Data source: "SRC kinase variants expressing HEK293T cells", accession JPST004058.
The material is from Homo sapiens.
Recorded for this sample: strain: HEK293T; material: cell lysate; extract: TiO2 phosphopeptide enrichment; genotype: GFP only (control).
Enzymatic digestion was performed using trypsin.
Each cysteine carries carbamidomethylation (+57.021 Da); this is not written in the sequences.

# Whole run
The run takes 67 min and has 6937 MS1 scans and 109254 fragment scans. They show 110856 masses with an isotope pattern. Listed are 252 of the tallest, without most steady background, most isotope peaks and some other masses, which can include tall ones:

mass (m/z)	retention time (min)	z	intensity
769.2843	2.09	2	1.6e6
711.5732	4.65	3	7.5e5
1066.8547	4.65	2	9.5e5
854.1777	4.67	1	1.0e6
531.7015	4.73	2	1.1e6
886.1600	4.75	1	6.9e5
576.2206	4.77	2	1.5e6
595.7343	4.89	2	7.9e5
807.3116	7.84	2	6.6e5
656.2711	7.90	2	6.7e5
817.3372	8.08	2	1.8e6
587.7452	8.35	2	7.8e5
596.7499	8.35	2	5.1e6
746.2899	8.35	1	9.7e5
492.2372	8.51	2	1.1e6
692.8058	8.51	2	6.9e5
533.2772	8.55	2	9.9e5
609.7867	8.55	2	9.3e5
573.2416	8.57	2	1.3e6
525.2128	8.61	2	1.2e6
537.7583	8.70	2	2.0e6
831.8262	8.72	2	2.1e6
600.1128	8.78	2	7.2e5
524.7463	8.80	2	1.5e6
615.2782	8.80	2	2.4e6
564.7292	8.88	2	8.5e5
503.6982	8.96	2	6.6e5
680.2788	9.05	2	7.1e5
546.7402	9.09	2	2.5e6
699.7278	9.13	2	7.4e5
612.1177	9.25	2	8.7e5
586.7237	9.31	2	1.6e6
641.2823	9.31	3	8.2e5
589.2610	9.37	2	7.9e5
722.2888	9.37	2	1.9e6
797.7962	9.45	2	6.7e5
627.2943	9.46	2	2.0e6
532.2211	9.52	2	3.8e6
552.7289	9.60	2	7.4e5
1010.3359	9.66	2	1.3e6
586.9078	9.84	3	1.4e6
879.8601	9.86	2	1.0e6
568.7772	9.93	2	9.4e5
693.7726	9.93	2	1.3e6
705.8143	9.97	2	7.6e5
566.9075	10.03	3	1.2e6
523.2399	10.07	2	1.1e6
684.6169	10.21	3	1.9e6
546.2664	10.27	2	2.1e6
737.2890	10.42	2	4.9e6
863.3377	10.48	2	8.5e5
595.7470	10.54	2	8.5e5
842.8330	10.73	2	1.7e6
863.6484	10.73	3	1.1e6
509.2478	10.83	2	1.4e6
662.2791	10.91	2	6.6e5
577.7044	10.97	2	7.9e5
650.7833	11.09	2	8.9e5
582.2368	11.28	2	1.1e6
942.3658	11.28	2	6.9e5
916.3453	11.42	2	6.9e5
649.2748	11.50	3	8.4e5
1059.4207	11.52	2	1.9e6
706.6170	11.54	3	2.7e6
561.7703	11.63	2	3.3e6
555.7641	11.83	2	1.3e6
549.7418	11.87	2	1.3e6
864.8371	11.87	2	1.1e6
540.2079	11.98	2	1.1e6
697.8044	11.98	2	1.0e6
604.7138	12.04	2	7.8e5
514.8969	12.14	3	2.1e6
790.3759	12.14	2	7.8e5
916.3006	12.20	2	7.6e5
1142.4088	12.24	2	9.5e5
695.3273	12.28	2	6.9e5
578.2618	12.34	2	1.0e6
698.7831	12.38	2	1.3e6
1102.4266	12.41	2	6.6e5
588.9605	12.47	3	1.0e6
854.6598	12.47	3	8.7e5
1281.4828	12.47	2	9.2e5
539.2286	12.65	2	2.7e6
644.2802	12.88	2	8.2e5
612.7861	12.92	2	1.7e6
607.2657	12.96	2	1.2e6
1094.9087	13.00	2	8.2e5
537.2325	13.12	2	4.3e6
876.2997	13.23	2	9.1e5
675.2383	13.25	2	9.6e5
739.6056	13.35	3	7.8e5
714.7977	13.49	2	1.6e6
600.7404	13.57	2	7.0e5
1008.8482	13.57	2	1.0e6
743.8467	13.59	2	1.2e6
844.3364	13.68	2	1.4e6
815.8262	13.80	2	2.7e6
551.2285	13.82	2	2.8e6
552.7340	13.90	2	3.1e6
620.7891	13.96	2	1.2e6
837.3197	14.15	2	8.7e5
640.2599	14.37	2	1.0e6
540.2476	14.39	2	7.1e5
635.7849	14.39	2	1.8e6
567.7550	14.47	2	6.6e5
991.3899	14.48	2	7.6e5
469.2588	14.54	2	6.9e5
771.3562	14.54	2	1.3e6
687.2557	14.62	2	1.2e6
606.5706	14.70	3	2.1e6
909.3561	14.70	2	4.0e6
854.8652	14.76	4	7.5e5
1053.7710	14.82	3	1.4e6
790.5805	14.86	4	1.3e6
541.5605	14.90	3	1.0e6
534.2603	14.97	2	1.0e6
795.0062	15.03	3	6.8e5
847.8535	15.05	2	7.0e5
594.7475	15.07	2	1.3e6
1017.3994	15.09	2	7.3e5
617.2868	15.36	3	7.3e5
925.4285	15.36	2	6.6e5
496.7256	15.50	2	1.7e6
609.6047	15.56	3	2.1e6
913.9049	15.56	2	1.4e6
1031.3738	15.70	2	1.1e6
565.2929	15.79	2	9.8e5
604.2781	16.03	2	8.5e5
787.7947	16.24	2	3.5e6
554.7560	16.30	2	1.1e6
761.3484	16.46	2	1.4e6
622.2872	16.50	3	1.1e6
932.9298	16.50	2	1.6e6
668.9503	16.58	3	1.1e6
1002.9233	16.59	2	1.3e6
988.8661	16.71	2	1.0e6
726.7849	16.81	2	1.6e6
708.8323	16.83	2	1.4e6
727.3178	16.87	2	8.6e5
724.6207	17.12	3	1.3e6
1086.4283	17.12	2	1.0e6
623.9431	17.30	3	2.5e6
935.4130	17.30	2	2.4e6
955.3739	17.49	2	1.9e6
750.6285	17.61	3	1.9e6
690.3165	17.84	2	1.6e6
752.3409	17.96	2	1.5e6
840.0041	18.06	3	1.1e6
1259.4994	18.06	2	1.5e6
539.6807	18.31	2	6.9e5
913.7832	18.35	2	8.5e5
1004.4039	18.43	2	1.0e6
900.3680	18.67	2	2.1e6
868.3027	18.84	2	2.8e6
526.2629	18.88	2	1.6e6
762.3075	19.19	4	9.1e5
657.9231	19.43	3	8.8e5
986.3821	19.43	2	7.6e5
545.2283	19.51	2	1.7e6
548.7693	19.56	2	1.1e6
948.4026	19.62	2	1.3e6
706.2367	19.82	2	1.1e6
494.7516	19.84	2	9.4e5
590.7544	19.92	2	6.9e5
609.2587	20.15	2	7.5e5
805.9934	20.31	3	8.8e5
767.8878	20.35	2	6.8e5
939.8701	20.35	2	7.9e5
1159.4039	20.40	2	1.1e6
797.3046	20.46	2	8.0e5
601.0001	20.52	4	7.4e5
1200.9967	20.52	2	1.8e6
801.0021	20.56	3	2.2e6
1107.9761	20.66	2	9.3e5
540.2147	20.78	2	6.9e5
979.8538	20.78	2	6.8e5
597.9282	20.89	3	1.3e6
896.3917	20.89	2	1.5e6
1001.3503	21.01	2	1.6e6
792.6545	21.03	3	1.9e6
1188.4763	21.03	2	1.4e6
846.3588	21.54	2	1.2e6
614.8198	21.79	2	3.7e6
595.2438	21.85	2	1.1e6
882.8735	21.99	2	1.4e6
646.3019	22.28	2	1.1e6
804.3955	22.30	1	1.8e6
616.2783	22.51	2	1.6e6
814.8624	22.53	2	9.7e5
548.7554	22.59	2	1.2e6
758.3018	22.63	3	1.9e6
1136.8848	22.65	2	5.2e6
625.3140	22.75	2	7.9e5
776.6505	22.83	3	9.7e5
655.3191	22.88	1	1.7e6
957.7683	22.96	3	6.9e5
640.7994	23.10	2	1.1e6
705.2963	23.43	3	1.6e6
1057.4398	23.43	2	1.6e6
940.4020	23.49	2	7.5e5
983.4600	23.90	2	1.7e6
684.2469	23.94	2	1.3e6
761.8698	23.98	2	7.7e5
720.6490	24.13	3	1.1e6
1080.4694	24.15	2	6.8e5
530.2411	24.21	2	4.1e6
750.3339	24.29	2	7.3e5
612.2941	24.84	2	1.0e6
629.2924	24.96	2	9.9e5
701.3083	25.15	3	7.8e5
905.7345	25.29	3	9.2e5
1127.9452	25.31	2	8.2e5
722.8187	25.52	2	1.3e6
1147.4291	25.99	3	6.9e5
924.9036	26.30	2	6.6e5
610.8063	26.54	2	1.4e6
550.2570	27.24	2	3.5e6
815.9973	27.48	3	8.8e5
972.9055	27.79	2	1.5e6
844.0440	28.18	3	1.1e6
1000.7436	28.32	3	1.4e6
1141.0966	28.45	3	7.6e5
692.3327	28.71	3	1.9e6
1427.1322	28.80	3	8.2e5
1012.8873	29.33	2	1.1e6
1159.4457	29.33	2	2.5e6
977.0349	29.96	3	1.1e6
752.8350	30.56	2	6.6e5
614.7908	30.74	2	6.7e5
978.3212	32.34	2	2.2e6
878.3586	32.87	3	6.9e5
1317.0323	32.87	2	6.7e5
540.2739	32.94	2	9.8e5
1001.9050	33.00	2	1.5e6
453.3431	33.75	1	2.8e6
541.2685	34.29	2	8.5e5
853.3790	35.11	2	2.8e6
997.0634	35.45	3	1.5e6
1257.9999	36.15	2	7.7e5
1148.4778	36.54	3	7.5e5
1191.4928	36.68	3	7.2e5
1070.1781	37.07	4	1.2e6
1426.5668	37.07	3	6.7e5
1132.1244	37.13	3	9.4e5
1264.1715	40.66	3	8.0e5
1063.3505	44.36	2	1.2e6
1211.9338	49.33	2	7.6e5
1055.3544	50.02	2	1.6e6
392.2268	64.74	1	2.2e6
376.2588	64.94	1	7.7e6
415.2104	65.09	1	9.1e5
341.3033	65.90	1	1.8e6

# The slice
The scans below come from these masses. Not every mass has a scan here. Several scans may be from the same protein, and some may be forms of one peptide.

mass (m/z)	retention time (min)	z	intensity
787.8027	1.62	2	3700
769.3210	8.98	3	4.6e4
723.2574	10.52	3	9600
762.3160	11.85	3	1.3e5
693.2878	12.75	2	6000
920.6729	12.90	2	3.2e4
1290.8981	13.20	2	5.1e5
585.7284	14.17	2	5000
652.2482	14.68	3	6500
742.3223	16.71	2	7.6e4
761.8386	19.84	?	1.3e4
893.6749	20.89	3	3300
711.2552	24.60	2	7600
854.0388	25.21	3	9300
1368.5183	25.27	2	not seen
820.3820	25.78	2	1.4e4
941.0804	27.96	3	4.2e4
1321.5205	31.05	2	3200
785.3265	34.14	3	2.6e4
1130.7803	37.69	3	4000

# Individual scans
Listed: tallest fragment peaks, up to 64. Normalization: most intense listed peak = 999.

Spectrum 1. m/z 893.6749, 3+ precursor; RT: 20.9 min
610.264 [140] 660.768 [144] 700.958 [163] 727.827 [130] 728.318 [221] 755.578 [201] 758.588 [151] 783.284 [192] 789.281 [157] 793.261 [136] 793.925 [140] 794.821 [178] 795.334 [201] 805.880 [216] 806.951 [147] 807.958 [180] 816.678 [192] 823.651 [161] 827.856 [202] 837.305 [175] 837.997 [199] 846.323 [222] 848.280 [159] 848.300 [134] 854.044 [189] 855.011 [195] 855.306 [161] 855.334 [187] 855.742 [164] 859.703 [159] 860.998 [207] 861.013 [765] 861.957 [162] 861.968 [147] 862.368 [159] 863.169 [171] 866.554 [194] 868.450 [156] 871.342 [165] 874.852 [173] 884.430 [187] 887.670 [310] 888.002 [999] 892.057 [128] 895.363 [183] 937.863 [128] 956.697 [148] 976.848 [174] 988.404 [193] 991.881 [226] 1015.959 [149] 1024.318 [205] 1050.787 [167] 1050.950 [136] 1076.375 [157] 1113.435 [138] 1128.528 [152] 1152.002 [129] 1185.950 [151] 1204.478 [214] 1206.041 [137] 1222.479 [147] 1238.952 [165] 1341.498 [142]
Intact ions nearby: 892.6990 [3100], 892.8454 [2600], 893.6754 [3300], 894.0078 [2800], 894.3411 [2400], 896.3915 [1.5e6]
Annotated peaks:
mz,ion
660.768,b12-98^2
728.318,y6
783.284,y13^2
837.305,b15-18^2
861.013,precursor-98^3
887.670,precursor-18^3
888.002,precursor-17^3
988.404,y8
991.881,b18-98^2
1204.478,y10
Possible peptides:
* GLS(+79.97)EDTRSTSS(+79.97)HGTDEMESSSYR | 15%
* GLSEDTRS(+79.97)TSS(+79.97)HGTDEMESSSYR | 15%
* GLSEDTRSTS(+79.97)S(+79.97)HGTDEMESSSYR | 10%
* GLSEDT(+79.97)RSTSS(+79.97)HGTDEMESSSYR | 10%
* anything else | 50%
Source protein: PHD finger protein 6 (PHF6, Q8IWS0), if the peptide is right

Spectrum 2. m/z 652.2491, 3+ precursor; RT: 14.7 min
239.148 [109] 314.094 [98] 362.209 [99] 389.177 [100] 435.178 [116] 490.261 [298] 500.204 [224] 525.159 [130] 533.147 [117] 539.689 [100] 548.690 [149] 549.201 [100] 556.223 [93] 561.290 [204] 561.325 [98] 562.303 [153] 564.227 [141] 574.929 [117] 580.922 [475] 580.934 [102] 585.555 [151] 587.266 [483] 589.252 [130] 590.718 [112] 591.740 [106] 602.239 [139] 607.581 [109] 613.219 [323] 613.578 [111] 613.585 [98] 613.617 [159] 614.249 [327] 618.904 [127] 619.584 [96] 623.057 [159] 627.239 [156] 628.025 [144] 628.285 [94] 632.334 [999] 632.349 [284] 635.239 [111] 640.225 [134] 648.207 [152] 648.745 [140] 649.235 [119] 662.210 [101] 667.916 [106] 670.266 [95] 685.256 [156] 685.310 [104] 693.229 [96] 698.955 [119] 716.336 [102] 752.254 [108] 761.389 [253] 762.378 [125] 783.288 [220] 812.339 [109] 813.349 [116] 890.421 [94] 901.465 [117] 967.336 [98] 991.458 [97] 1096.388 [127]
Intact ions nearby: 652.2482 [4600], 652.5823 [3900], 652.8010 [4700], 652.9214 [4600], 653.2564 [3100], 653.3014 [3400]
Annotated peaks:
mz,ion
362.209,y3
490.261,y4
525.159,IS(+79.97)DE internal
548.690,b10-98^2
561.290,y5
613.219,b11-98^2
619.584,precursor-98^3
632.334,y6
648.745,b12-98^2
662.210,b11^2
685.310,b7-98
761.389,y7
783.288,b7
890.421,y8
967.336,b9-98
1096.388,b10-98
Possible peptides:
* S(+79.97)KGDSDIS(+79.97)DEEAAQQSK | 65%
* SKGDS(+79.97)DIS(+79.97)DEEAAQQSK | 20%
Source protein: Zinc finger CCCH domain-containing protein 13 (ZC3H13, Q5T200)

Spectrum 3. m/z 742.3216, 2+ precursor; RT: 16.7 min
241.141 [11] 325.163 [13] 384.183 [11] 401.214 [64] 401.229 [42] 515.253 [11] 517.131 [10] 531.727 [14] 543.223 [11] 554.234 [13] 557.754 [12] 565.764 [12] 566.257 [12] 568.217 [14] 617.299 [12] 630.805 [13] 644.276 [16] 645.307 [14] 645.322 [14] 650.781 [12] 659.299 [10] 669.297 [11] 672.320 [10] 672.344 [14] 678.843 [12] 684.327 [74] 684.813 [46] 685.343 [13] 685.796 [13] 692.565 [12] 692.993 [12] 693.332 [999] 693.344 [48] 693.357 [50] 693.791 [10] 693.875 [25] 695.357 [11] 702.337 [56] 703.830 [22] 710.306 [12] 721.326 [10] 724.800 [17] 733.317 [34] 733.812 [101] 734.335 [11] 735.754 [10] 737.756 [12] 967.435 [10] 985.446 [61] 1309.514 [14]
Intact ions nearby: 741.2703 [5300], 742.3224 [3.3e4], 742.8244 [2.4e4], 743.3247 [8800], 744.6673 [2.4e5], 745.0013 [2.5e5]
Annotated peaks:
mz,ion
384.183,y3-17
401.214,y3
565.764,y9-98^2
568.217,y4
617.299,y5-98
693.332,precursor-98^2
693.791,y11^2
733.317,precursor-18^2
733.812,precursor-17^2
985.446,b9-98
1309.514,b11
Possible peptides:
* PSANRENFS(+79.97)PER | 85%
* anything else | 15%
Source protein: E3 ubiquitin-protein ligase RBBP6 (RBBP6, Q7Z6E9)

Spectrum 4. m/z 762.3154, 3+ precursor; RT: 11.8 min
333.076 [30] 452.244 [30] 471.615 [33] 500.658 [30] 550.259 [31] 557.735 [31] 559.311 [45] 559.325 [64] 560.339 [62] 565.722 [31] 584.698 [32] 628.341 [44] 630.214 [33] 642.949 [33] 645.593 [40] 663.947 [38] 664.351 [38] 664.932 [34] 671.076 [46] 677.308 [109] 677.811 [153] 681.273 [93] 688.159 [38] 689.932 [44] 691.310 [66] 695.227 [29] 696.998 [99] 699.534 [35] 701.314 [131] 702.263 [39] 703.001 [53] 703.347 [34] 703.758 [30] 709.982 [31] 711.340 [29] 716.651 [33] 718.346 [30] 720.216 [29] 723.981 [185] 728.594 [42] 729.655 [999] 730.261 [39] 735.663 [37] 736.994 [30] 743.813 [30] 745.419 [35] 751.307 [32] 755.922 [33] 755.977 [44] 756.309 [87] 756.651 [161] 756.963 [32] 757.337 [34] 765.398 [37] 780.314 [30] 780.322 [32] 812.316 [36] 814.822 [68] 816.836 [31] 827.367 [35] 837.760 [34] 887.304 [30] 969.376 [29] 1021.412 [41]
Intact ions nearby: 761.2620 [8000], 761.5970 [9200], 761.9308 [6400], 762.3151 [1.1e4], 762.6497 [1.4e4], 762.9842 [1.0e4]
Annotated peaks:
mz,ion
559.325,y5
628.341,y6-98
677.308,y12^2
677.811,y12^2 iso1
681.273,y17^3
729.655,precursor-98^3
756.309,precursor-18^3
756.651,precursor-17^3
765.398,y7-98
780.314,b13^2
814.822,b14-98^2
1021.412,y17^2
Possible peptides:
* DKPRS(+79.97)TS(+79.97)PAGQHHS(+79.97)PISSR | 55%
* DKPRST(+79.97)S(+79.97)PAGQHHS(+79.97)PISSR | 20%
* anything else | 25%
Source protein: Zinc finger CCCH domain-containing protein 13 (ZC3H13, Q5T200), if the peptide is right

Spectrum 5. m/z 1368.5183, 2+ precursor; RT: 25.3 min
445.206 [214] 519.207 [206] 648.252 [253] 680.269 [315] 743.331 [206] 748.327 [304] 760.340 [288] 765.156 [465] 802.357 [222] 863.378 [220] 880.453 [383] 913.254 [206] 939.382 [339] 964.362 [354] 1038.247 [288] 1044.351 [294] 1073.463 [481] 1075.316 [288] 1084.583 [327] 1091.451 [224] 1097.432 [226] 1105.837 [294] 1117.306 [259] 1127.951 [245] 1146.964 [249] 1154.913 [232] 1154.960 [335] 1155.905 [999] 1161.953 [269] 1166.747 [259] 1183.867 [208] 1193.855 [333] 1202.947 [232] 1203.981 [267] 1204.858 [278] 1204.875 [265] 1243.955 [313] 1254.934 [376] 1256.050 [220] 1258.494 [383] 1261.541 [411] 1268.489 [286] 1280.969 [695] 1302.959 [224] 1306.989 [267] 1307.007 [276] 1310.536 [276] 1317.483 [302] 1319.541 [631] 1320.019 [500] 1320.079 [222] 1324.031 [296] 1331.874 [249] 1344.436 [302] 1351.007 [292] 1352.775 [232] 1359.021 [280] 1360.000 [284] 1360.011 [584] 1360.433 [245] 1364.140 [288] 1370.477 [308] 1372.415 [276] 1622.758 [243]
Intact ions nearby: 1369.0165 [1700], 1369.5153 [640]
Annotated peaks:
mz,ion
519.207,y6-98
648.252,y7-98
760.340,b7
802.357,b15-98^2
1044.351,y19-18^2
1073.463,b10-18
1097.432,y21-98^2
1161.953,y22-98^2
1258.494,b11
1261.541,b12-98
1306.989,b24-18^2
1319.541,precursor-98^2
1360.000,precursor-17^2
Possible peptides:
* DLSEVSETTES(+79.97)TDVKDSSEASDS(+79.97)AS | 10%
* DLSEVSETTES(+79.97)TDVKDSSEAS(+79.97)DSAS | 5%
* DLSEVSETT(+79.97)ESTDVKDSSEASDS(+79.97)AS | 5%
* DLSEVSETTES(+79.97)TDVKDSSEASDSAS(+79.97) | 5%
* anything else | 75%
Source protein: N-alpha-acetyltransferase 10 (NAA10, P41227), if the peptide is right

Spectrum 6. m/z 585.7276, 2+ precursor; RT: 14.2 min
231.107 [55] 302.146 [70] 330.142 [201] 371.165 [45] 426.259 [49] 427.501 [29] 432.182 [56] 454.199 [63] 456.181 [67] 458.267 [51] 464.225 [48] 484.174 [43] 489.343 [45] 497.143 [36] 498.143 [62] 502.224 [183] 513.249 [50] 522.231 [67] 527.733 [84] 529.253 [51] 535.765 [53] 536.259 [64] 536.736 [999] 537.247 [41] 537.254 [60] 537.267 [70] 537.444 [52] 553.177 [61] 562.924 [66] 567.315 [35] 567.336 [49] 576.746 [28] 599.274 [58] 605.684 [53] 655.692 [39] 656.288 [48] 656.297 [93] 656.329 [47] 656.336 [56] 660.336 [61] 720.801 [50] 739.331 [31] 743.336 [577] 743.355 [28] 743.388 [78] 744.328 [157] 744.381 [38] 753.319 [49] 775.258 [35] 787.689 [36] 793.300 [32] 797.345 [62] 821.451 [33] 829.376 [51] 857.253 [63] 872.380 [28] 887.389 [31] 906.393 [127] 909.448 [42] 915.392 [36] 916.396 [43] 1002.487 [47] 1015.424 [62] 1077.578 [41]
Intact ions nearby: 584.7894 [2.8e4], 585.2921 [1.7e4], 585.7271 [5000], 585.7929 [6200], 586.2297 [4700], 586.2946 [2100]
Annotated peaks:
mz,ion
330.142,b3-98
497.143,b4-18
502.224,y9^2
536.736,precursor-98^2
599.274,y5
656.297,y6
743.336,y7
906.393,y8
Possible peptides:
* S(+79.97)PYSGSSYSR | 99%
Source protein: E3 ubiquitin-protein ligase RBBP6 (RBBP6, Q7Z6E9)

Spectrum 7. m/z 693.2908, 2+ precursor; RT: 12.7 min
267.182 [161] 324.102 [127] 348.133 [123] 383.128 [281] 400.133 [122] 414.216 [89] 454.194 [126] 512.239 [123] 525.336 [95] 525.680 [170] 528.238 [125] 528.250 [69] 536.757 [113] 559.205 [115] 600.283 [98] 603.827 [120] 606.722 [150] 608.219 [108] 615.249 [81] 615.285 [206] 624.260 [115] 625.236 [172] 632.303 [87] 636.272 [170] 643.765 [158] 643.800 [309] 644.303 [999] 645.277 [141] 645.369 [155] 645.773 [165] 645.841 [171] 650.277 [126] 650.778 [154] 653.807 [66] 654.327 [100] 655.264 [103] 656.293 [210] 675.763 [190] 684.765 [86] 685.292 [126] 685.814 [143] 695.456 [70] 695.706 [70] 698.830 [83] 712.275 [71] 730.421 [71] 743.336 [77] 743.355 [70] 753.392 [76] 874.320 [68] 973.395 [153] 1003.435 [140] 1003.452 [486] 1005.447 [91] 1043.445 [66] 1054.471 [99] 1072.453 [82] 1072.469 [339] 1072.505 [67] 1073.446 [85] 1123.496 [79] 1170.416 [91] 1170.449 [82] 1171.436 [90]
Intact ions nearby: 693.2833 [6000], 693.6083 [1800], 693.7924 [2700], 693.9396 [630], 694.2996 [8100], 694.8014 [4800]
Annotated peaks:
mz,ion
383.128,b3
512.239,y4
625.236,b5-18
632.303,b6-98
644.303,precursor-98^2
656.293,y6
684.765,precursor-17^2
712.275,b6-18
743.336,y7
874.320,b8
1003.452,y9
1072.469,y10-98
1170.449,y10
Possible peptides:
* SKS(+79.97)PYSGSSYSR | 85%
* anything else | 15%
Source protein: E3 ubiquitin-protein ligase RBBP6 (RBBP6, Q7Z6E9)

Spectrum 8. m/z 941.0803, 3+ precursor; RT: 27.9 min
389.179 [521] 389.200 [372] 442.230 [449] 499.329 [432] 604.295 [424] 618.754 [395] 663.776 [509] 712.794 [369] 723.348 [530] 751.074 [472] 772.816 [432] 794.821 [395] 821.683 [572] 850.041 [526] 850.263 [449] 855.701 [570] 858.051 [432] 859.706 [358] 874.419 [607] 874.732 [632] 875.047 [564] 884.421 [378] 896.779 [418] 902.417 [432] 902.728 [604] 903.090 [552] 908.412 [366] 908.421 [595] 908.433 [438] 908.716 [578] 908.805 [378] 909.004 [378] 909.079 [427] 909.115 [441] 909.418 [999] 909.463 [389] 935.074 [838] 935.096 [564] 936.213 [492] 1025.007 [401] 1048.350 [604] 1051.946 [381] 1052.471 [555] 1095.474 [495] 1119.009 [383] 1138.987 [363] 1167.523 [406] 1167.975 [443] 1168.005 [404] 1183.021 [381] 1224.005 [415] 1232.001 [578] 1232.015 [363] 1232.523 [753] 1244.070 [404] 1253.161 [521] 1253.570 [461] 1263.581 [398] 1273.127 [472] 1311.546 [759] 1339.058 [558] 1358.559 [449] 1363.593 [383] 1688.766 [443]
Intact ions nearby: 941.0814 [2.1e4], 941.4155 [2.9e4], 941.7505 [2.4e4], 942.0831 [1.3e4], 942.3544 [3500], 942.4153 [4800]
Annotated peaks:
mz,ion
499.329,y4
618.754,y11^2
712.794,y13^2
723.348,y6
908.421,precursor-98^3
935.074,precursor-18^3
1051.946,y19^2
1095.474,y20^2
1138.987,y21^2
1183.021,y23-98^2
1232.015,y23^2
1232.523,y23^2 iso1
Possible peptides:
* VTGTEGSSSTLVDYTSTSS(+79.97)TGGS(+79.97)PVRK | 15%
* VTGTEGSSSTLVDYTSTS(+79.97)STGGS(+79.97)PVRK | 15%
* VTGTEGSSSTLVDYTS(+79.97)TSSTGGS(+79.97)PVRK | 10%
* VTGTEGSSSTLVDYTSTSST(+79.97)GGS(+79.97)PVRK | 10%
* anything else | 50%
Source protein: E3 ubiquitin-protein ligase RBBP6 (RBBP6, Q7Z6E9), if the peptide is right

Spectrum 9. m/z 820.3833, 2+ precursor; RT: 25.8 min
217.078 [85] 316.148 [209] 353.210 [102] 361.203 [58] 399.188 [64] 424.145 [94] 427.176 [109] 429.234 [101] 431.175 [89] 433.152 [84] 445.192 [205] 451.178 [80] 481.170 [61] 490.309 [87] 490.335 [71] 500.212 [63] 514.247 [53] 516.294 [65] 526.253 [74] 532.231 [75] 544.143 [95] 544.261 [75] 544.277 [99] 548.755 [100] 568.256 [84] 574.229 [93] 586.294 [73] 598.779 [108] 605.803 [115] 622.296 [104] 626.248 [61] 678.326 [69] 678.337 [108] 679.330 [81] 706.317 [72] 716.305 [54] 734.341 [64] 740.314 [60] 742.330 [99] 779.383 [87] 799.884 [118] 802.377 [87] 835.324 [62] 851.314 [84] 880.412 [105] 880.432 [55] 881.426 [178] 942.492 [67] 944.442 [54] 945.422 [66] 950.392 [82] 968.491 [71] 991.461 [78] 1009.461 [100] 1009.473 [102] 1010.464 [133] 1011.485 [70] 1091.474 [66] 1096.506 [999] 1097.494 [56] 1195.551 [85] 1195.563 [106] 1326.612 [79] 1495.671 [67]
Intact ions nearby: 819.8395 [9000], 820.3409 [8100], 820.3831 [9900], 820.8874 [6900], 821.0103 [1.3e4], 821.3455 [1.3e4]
Annotated peaks:
mz,ion
316.148,b3
361.203,y3
427.176,b4-18
429.234,LSEV internal
445.192,b4
526.253,b5-18
544.261,b5
548.755,y10^2
678.326,y6
706.317,y13^2
742.330,b7-18
779.383,y7
880.432,y8
991.461,y9-18
1009.473,y9
1091.474,b10
1096.506,y10
1195.563,y11
Possible peptides:
* DLSEVSETTESTDVK | 99%
Source protein: N-alpha-acetyltransferase 10 (NAA10, P41227)

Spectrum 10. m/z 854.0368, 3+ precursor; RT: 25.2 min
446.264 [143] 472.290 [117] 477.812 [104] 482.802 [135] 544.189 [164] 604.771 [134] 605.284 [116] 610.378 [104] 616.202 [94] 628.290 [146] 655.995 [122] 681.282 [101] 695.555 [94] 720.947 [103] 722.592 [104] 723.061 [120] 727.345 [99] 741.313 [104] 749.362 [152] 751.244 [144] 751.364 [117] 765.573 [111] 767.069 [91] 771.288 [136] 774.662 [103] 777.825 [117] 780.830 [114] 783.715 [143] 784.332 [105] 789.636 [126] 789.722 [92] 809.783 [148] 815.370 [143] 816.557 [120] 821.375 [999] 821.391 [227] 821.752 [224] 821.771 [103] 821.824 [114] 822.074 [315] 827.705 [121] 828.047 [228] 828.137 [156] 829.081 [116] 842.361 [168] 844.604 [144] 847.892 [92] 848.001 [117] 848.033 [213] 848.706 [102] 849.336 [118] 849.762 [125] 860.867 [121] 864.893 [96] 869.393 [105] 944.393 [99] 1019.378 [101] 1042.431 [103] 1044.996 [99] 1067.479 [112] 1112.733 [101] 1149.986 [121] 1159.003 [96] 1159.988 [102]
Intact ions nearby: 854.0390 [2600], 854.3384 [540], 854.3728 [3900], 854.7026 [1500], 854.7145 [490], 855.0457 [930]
Annotated peaks:
mz,ion
446.264,y4
604.771,b10^2
741.313,y12^2
821.375,precursor-98^3
848.033,precursor-18^3
1067.479,y9-17
1149.986,b19^2
Possible peptides:
* LEGEHERDLES(+79.97)TSRDS(+79.97)LALDK | 15%
* LEGEHERDLES(+79.97)TS(+79.97)RDSLALDK | 15%
* LEGEHERDLESTS(+79.97)RDS(+79.97)LALDK | 10%
* LEGEHERDLEST(+79.97)S(+79.97)RDSLALDK | 5%
* anything else | 55%
Source protein: Zinc finger CCCH domain-containing protein 13 (ZC3H13, Q5T200), if the peptide is right

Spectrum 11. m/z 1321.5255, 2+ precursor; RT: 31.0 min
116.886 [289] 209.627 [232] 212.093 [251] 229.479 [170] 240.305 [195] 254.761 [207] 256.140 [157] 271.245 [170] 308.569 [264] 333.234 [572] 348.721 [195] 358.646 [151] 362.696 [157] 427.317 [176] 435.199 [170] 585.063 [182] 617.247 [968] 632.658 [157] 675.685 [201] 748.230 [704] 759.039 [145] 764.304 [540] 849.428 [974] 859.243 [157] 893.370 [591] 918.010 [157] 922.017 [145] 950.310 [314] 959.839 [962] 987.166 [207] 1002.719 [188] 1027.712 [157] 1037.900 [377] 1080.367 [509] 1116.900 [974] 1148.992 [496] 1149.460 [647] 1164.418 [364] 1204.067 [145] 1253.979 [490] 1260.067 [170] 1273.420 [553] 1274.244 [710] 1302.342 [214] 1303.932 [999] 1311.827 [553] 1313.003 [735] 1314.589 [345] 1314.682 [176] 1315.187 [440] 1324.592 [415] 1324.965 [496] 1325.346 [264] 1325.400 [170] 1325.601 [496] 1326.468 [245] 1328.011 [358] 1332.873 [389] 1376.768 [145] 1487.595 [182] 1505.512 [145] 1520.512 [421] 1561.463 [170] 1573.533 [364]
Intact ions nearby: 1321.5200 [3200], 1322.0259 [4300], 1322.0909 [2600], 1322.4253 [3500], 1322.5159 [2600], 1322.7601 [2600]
Annotated peaks:
mz,ion
617.247,b6
764.304,b7
849.428,y8
893.370,b8
1313.003,precursor-17^2
1573.533,b13-18
Possible peptides:
* ETDEAAFEPDY(+79.97)NESDSESNVSVK | 35%
* ETDEAAFEPDYNES(+79.97)DSESNVSVK | 20%
* anything else | 45%
Source protein: E3 ubiquitin-protein ligase RBBP6 (RBBP6, Q7Z6E9), if the peptide is right

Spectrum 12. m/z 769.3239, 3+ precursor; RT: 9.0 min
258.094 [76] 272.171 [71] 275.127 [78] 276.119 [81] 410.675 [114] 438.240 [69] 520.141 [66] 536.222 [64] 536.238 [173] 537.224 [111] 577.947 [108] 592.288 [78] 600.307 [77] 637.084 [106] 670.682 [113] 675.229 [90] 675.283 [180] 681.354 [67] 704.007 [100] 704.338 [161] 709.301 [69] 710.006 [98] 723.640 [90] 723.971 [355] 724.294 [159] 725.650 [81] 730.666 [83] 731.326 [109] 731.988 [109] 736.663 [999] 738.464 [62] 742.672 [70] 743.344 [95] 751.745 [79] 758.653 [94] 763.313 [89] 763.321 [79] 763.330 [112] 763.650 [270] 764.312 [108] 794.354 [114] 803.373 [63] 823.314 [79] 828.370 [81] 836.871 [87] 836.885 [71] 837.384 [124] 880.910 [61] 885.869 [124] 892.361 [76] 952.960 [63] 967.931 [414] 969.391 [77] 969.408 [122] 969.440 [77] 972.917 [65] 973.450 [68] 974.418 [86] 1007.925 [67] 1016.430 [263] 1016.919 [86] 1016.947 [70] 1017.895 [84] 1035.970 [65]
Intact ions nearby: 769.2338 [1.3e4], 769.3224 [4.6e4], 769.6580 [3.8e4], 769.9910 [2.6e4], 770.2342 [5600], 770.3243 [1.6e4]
Annotated peaks:
mz,ion
272.171,y2
275.127,b2
410.675,b8-18^2
438.240,y4-98
536.222,b5
723.640,y19^3
736.663,precursor-98^3
763.313,precursor-18^3
763.650,precursor-17^3
836.885,b16-98^2
837.384,b16-98^2 iso1
885.869,b16^2
972.917,y17^2
1007.925,y18-17^2
1016.430,y18^2
1017.895,b18^2
1035.970,y19-98^2
Possible peptides:
* HHSSSSQSGSSIQRHS(+79.97)PS(+79.97)PR | 25%
* HHSSSSQS(+79.97)GSSIQRHSPS(+79.97)PR | 15%
* HHSSSS(+79.97)QSGSSIQRHSPS(+79.97)PR | 5%
* HHSSSSQSGS(+79.97)SIQRHSPS(+79.97)PR | 5%
* anything else | 50%
Source protein: Zinc finger CCCH domain-containing protein 13 (ZC3H13, Q5T200), if the peptide is right

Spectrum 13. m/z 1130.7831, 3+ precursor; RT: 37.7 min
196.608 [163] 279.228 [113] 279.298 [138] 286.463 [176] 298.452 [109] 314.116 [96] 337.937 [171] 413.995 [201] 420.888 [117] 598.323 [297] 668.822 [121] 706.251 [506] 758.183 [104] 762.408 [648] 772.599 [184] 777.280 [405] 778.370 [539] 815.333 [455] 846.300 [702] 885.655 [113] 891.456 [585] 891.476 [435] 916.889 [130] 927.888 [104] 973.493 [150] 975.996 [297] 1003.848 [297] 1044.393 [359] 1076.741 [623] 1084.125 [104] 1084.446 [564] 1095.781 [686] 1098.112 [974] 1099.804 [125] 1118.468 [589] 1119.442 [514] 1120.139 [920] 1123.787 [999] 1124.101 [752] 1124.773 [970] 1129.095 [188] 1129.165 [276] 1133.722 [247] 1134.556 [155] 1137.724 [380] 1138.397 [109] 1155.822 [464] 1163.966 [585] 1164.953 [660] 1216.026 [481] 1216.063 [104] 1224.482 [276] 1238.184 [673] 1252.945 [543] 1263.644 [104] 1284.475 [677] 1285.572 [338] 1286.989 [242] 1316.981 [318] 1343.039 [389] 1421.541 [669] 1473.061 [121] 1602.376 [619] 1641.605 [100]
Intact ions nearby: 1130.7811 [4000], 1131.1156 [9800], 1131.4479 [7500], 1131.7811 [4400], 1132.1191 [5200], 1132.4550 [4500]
Annotated peaks:
mz,ion
706.251,b7
777.280,b8
846.300,b9-18
1098.112,precursor-98^3
1124.773,precursor-18^3
1163.966,y20^2
1224.482,b12
1343.039,y24^2
Possible peptides:
* DGSTEDTASSLCGEEDTEDEELEAAAS(+79.97)HLNK | 20%
* DGSTEDTASSLCGEEDT(+79.97)EDEELEAAASHLNK | 15%
* DGSTEDTASS(+79.97)LCGEEDTEDEELEAAASHLNK | 15%
* DGSTEDTAS(+79.97)SLCGEEDTEDEELEAAASHLNK | 5%
* anything else | 45%
Source protein: Transcription factor IIIB 90 kDa subunit (BRF1, Q92994), if the peptide is right

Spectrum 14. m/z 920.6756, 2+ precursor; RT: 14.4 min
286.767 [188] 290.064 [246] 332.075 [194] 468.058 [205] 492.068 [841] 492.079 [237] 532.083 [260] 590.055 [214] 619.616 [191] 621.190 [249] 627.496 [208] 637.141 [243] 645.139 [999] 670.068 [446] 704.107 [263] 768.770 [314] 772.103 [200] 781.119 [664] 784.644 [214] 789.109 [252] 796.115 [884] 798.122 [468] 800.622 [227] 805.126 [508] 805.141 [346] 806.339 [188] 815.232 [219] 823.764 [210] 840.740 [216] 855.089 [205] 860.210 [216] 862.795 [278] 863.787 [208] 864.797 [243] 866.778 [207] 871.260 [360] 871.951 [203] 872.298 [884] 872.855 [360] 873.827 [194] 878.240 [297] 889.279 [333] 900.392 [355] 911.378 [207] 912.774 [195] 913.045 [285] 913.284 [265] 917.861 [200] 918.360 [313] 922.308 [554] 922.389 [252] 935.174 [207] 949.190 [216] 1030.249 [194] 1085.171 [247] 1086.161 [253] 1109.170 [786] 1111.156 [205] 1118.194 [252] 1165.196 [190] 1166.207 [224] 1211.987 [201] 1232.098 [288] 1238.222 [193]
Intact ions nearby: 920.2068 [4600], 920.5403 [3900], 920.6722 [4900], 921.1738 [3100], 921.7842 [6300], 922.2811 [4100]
Annotated peaks: no assignments
Possible peptides: unknown

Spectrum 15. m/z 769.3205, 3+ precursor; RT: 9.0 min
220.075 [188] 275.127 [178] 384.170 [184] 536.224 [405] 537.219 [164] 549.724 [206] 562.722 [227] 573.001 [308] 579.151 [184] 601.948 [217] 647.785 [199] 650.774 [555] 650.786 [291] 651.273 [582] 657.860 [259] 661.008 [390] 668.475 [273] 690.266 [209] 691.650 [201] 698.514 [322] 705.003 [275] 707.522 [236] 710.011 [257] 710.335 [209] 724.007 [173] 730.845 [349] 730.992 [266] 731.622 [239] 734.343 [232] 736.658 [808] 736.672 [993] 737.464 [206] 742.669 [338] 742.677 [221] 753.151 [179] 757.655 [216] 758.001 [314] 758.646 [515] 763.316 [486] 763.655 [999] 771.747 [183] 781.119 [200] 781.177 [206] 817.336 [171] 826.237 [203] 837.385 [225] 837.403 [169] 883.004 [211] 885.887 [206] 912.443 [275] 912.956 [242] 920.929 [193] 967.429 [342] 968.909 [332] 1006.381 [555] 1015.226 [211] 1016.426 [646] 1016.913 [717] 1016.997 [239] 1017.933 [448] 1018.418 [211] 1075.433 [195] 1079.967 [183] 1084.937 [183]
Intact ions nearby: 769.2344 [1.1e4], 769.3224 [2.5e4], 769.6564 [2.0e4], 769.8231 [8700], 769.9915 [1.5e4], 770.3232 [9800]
Annotated peaks:
mz,ion
275.127,b2
536.224,b5
562.722,y8^2
736.658,precursor-98^3
763.316,precursor-18^3
763.655,precursor-17^3
885.887,y15^2
967.429,y18-98^2
968.909,b18-98^2
1016.426,y18^2
1084.937,y19^2
Possible peptides:
* HHSSSSQSGSSIQRHS(+79.97)PS(+79.97)PR | 25%
* HHSSSSQS(+79.97)GSSIQRHSPS(+79.97)PR | 10%
* HHSSSS(+79.97)QSGSSIQRHSPS(+79.97)PR | 5%
* HHSSS(+79.97)SQSGSSIQRHSPS(+79.97)PR | 5%
* anything else | 55%
Source protein: Zinc finger CCCH domain-containing protein 13 (ZC3H13, Q5T200), if the peptide is right

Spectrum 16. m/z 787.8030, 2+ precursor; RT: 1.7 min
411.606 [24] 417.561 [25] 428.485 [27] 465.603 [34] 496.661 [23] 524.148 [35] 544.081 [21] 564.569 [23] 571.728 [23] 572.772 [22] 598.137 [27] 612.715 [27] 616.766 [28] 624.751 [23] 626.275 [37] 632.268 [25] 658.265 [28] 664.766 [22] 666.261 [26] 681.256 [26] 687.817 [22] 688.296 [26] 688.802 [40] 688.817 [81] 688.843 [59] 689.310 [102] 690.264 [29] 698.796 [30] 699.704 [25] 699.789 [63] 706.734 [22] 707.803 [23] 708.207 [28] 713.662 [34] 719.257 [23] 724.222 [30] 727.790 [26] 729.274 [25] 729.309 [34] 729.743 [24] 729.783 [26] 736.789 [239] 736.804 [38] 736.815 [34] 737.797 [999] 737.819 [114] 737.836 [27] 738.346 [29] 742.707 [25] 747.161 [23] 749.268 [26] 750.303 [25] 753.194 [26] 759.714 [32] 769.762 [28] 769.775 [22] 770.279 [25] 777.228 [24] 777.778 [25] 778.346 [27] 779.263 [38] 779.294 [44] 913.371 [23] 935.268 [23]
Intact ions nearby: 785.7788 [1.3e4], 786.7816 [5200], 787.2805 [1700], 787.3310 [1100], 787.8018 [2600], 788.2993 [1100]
Annotated peaks:
mz,ion
724.222,b7
779.294,precursor-17^2
913.371,b10-98
Possible peptides:
* S(+79.97)HSSSASSAESQDSK | 20%
* SHSSS(+79.97)ASSAESQDSK | 10%
* SHSSSAS(+79.97)SAESQDSK | 10%
* SHSS(+79.97)SASSAESQDSK | 5%
* anything else | 55%
Source protein: E3 ubiquitin-protein ligase RBBP6 (RBBP6, Q7Z6E9), if the peptide is right

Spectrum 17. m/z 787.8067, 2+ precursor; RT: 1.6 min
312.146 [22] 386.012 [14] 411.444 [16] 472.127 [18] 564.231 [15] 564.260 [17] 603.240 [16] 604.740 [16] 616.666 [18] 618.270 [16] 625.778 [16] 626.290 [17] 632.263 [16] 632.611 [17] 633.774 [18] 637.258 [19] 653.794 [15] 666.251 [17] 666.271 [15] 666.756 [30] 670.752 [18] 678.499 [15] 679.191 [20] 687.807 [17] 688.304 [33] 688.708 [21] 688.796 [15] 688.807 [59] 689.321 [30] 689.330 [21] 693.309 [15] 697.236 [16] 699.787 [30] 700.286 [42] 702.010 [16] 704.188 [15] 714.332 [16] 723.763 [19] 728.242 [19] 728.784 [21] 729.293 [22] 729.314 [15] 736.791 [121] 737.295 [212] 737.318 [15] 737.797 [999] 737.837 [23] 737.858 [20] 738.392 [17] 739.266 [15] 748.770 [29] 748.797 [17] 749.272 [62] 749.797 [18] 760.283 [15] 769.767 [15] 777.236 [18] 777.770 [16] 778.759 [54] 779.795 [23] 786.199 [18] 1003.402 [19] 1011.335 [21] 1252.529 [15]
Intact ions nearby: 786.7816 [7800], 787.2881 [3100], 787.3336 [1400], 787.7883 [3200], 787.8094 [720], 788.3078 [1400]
Annotated peaks:
mz,ion
564.260,y5
666.756,y13-18^2
693.309,y6
1011.335,b10
1252.529,y13-98
Possible peptides:
* SHSSSASS(+79.97)AESQDSK | 15%
* S(+79.97)HSSSASSAESQDSK | 10%
* SHSSSAS(+79.97)SAESQDSK | 10%
* SHSSS(+79.97)ASSAESQDSK | 10%
* anything else | 55%
Source protein: E3 ubiquitin-protein ligase RBBP6 (RBBP6, Q7Z6E9), if the peptide is right

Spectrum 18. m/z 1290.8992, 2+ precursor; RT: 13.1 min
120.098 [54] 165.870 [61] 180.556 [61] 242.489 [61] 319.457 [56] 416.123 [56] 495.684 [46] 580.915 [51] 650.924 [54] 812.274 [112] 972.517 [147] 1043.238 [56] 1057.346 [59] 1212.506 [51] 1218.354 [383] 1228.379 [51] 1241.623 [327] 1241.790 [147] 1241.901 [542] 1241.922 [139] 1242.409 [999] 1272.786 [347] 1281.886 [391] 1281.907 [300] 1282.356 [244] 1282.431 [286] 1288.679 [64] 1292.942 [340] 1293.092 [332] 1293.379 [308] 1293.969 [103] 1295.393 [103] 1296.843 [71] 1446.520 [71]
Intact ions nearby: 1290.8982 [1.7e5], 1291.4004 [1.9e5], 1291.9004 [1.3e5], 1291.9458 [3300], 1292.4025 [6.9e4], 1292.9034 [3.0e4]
Annotated peaks: no assignments
Possible peptides: not identified

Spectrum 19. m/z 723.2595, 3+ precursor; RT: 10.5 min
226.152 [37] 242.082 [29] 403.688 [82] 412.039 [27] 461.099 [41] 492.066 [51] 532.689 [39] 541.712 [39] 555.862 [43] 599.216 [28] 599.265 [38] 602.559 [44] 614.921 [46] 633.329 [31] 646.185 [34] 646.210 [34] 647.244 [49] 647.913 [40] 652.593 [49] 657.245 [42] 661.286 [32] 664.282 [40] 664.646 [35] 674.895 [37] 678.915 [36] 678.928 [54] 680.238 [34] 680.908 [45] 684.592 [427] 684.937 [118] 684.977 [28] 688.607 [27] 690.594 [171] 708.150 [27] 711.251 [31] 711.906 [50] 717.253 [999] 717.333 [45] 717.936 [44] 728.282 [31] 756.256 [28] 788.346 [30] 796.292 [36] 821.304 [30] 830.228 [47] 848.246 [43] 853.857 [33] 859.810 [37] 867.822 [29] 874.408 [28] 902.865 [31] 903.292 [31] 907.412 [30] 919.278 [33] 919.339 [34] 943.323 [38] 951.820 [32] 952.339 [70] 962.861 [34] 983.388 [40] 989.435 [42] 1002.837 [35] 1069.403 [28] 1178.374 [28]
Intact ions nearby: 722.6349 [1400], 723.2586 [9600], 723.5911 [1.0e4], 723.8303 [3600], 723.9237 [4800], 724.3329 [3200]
Annotated peaks:
mz,ion
633.329,y5
646.185,b5
680.238,y17^3
690.594,precursor-98^3
717.253,precursor-18^3
788.346,y7-17
821.304,b8-98
830.228,b7-18
848.246,b7
867.822,y15^2
919.278,b8
989.435,y9-17
1178.374,b10-98
Possible peptides:
* EHS(+79.97)PDSDAY(+79.97)NSGDDKNEK | 45%
* EHS(+79.97)PDSDAYNS(+79.97)GDDKNEK | 45%
Source protein: Zinc finger CCCH domain-containing protein 13 (ZC3H13, Q5T200)

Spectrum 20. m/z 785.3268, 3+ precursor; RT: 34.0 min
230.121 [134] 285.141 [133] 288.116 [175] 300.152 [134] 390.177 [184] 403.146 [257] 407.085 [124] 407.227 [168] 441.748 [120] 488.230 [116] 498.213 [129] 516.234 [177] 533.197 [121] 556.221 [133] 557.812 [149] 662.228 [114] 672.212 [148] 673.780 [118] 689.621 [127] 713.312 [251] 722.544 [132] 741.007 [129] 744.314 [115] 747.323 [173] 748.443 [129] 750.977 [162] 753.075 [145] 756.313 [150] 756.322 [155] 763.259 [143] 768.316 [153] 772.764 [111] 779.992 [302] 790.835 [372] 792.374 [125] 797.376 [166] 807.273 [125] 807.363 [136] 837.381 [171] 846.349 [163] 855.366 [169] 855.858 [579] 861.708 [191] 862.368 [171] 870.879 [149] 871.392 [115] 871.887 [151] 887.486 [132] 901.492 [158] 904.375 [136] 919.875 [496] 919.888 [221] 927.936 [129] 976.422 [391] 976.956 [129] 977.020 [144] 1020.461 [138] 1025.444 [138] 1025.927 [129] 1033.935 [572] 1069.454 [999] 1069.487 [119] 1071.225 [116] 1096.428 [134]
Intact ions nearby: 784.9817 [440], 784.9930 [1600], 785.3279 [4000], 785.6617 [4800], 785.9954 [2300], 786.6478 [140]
Annotated peaks:
mz,ion
288.116,b3
403.146,b4
498.213,b5-18
516.234,b5
673.780,y11^2
747.323,y12^2
756.313,b7-18
756.322,y19^3
790.835,y13^2
837.381,y7
846.349,y14-18^2
855.366,y14^2
870.879,y15-98^2
919.875,y15^2
919.888,b16-18^2
976.422,y16^2
1020.461,y18-98^2
1033.935,y17^2
1069.454,y18^2
Possible peptides:
* SEADLEESFNEHELEPS(+79.97)SPK | 45%
* SEADLEESFNEHELEPSS(+79.97)PK | 40%
Source protein: PHD finger protein 6 (PHF6, Q8IWS0)

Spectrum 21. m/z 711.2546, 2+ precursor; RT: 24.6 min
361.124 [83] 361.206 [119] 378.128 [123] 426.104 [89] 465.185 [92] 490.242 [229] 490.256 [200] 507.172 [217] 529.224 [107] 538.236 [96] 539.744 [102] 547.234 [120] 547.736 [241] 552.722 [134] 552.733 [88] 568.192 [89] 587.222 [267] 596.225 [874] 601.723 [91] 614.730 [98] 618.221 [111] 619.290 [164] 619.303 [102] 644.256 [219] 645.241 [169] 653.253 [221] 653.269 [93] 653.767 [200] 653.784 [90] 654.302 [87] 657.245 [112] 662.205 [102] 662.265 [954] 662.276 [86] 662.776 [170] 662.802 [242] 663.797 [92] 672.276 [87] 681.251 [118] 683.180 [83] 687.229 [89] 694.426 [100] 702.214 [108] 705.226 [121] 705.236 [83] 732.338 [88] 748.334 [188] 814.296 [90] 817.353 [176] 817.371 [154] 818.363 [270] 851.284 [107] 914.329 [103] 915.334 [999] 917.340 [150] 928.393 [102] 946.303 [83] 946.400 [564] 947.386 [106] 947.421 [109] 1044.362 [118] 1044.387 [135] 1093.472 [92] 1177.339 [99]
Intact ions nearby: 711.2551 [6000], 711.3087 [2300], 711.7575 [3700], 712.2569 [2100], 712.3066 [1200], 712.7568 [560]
Annotated peaks:
mz,ion
361.206,y3
378.128,b3
490.256,y4
507.172,b4
547.234,y9-98^2
587.222,y9-18^2
596.225,y9^2
619.290,y5
662.265,precursor-98^2
705.236,b6-98
748.334,y6
817.353,y7-98
915.334,y7
946.400,y8-98
1044.387,y8
1093.472,y9-98
Possible peptides:
* DDFES(+79.97)EEEDVK | 99%
Source protein: E3 ubiquitin-protein ligase RBBP6 (RBBP6, Q7Z6E9)

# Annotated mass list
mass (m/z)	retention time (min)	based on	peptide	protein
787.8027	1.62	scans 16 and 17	S(+79.97)HSSSASSAESQDSK (only a guess)	RBBP6, if the peptide is right
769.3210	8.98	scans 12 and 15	HHSSSSQSGSSIQRHS(+79.97)PS(+79.97)PR (only a guess)	ZC3H13, if the peptide is right
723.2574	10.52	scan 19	EHS(+79.97)PDSDAY(+79.97)NSGDDKNEK (site uncertain)	ZC3H13
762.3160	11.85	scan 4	DKPRS(+79.97)TS(+79.97)PAGQHHS(+79.97)PISSR (uncertain)	ZC3H13, if the peptide is right
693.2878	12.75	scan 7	SKS(+79.97)PYSGSSYSR	RBBP6
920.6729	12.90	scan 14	no label	-
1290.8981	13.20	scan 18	no label	-
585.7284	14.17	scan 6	S(+79.97)PYSGSSYSR	RBBP6
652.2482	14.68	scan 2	S(+79.97)KGDSDIS(+79.97)DEEAAQQSK (site uncertain)	ZC3H13
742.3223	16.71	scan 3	PSANRENFS(+79.97)PER	RBBP6
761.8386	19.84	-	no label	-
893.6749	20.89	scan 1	GLS(+79.97)EDTRSTSS(+79.97)HGTDEMESSSYR (only a guess)	PHF6, if the peptide is right
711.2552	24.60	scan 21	DDFES(+79.97)EEEDVK	RBBP6
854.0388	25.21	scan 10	LEGEHERDLES(+79.97)TSRDS(+79.97)LALDK (only a guess)	ZC3H13, if the peptide is right
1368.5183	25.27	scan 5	DLSEVSETTES(+79.97)TDVKDSSEASDS(+79.97)AS (only a guess)	NAA10, if the peptide is right
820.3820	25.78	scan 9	DLSEVSETTESTDVK	NAA10
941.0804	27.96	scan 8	VTGTEGSSSTLVDYTSTSS(+79.97)TGGS(+79.97)PVRK (only a guess)	RBBP6, if the peptide is right
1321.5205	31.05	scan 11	ETDEAAFEPDY(+79.97)NESDSESNVSVK (only a guess)	RBBP6, if the peptide is right
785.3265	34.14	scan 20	SEADLEESFNEHELEPS(+79.97)SPK (site uncertain)	PHF6
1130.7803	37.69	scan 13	DGSTEDTASSLCGEEDTEDEELEAAAS(+79.97)HLNK (only a guess)	BRF1, if the peptide is right

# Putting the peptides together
- Scans 2 and 19: 2 peptides of Zinc finger CCCH domain-containing protein 13 (ZC3H13, Q5T200). These scans cover residues 843-860 and 1010-1026 of its 1668 residues. Scans 4, 10, 12 and 15 may belong here too.
- Scans 3, 6, 7 and 21: 4 peptides of E3 ubiquitin-protein ligase RBBP6 (RBBP6, Q7Z6E9). These scans cover residues 686-697, 853-864 and 1324-1334 of its 1792 residues. Scans 8, 11, 16 and 17 may belong here too.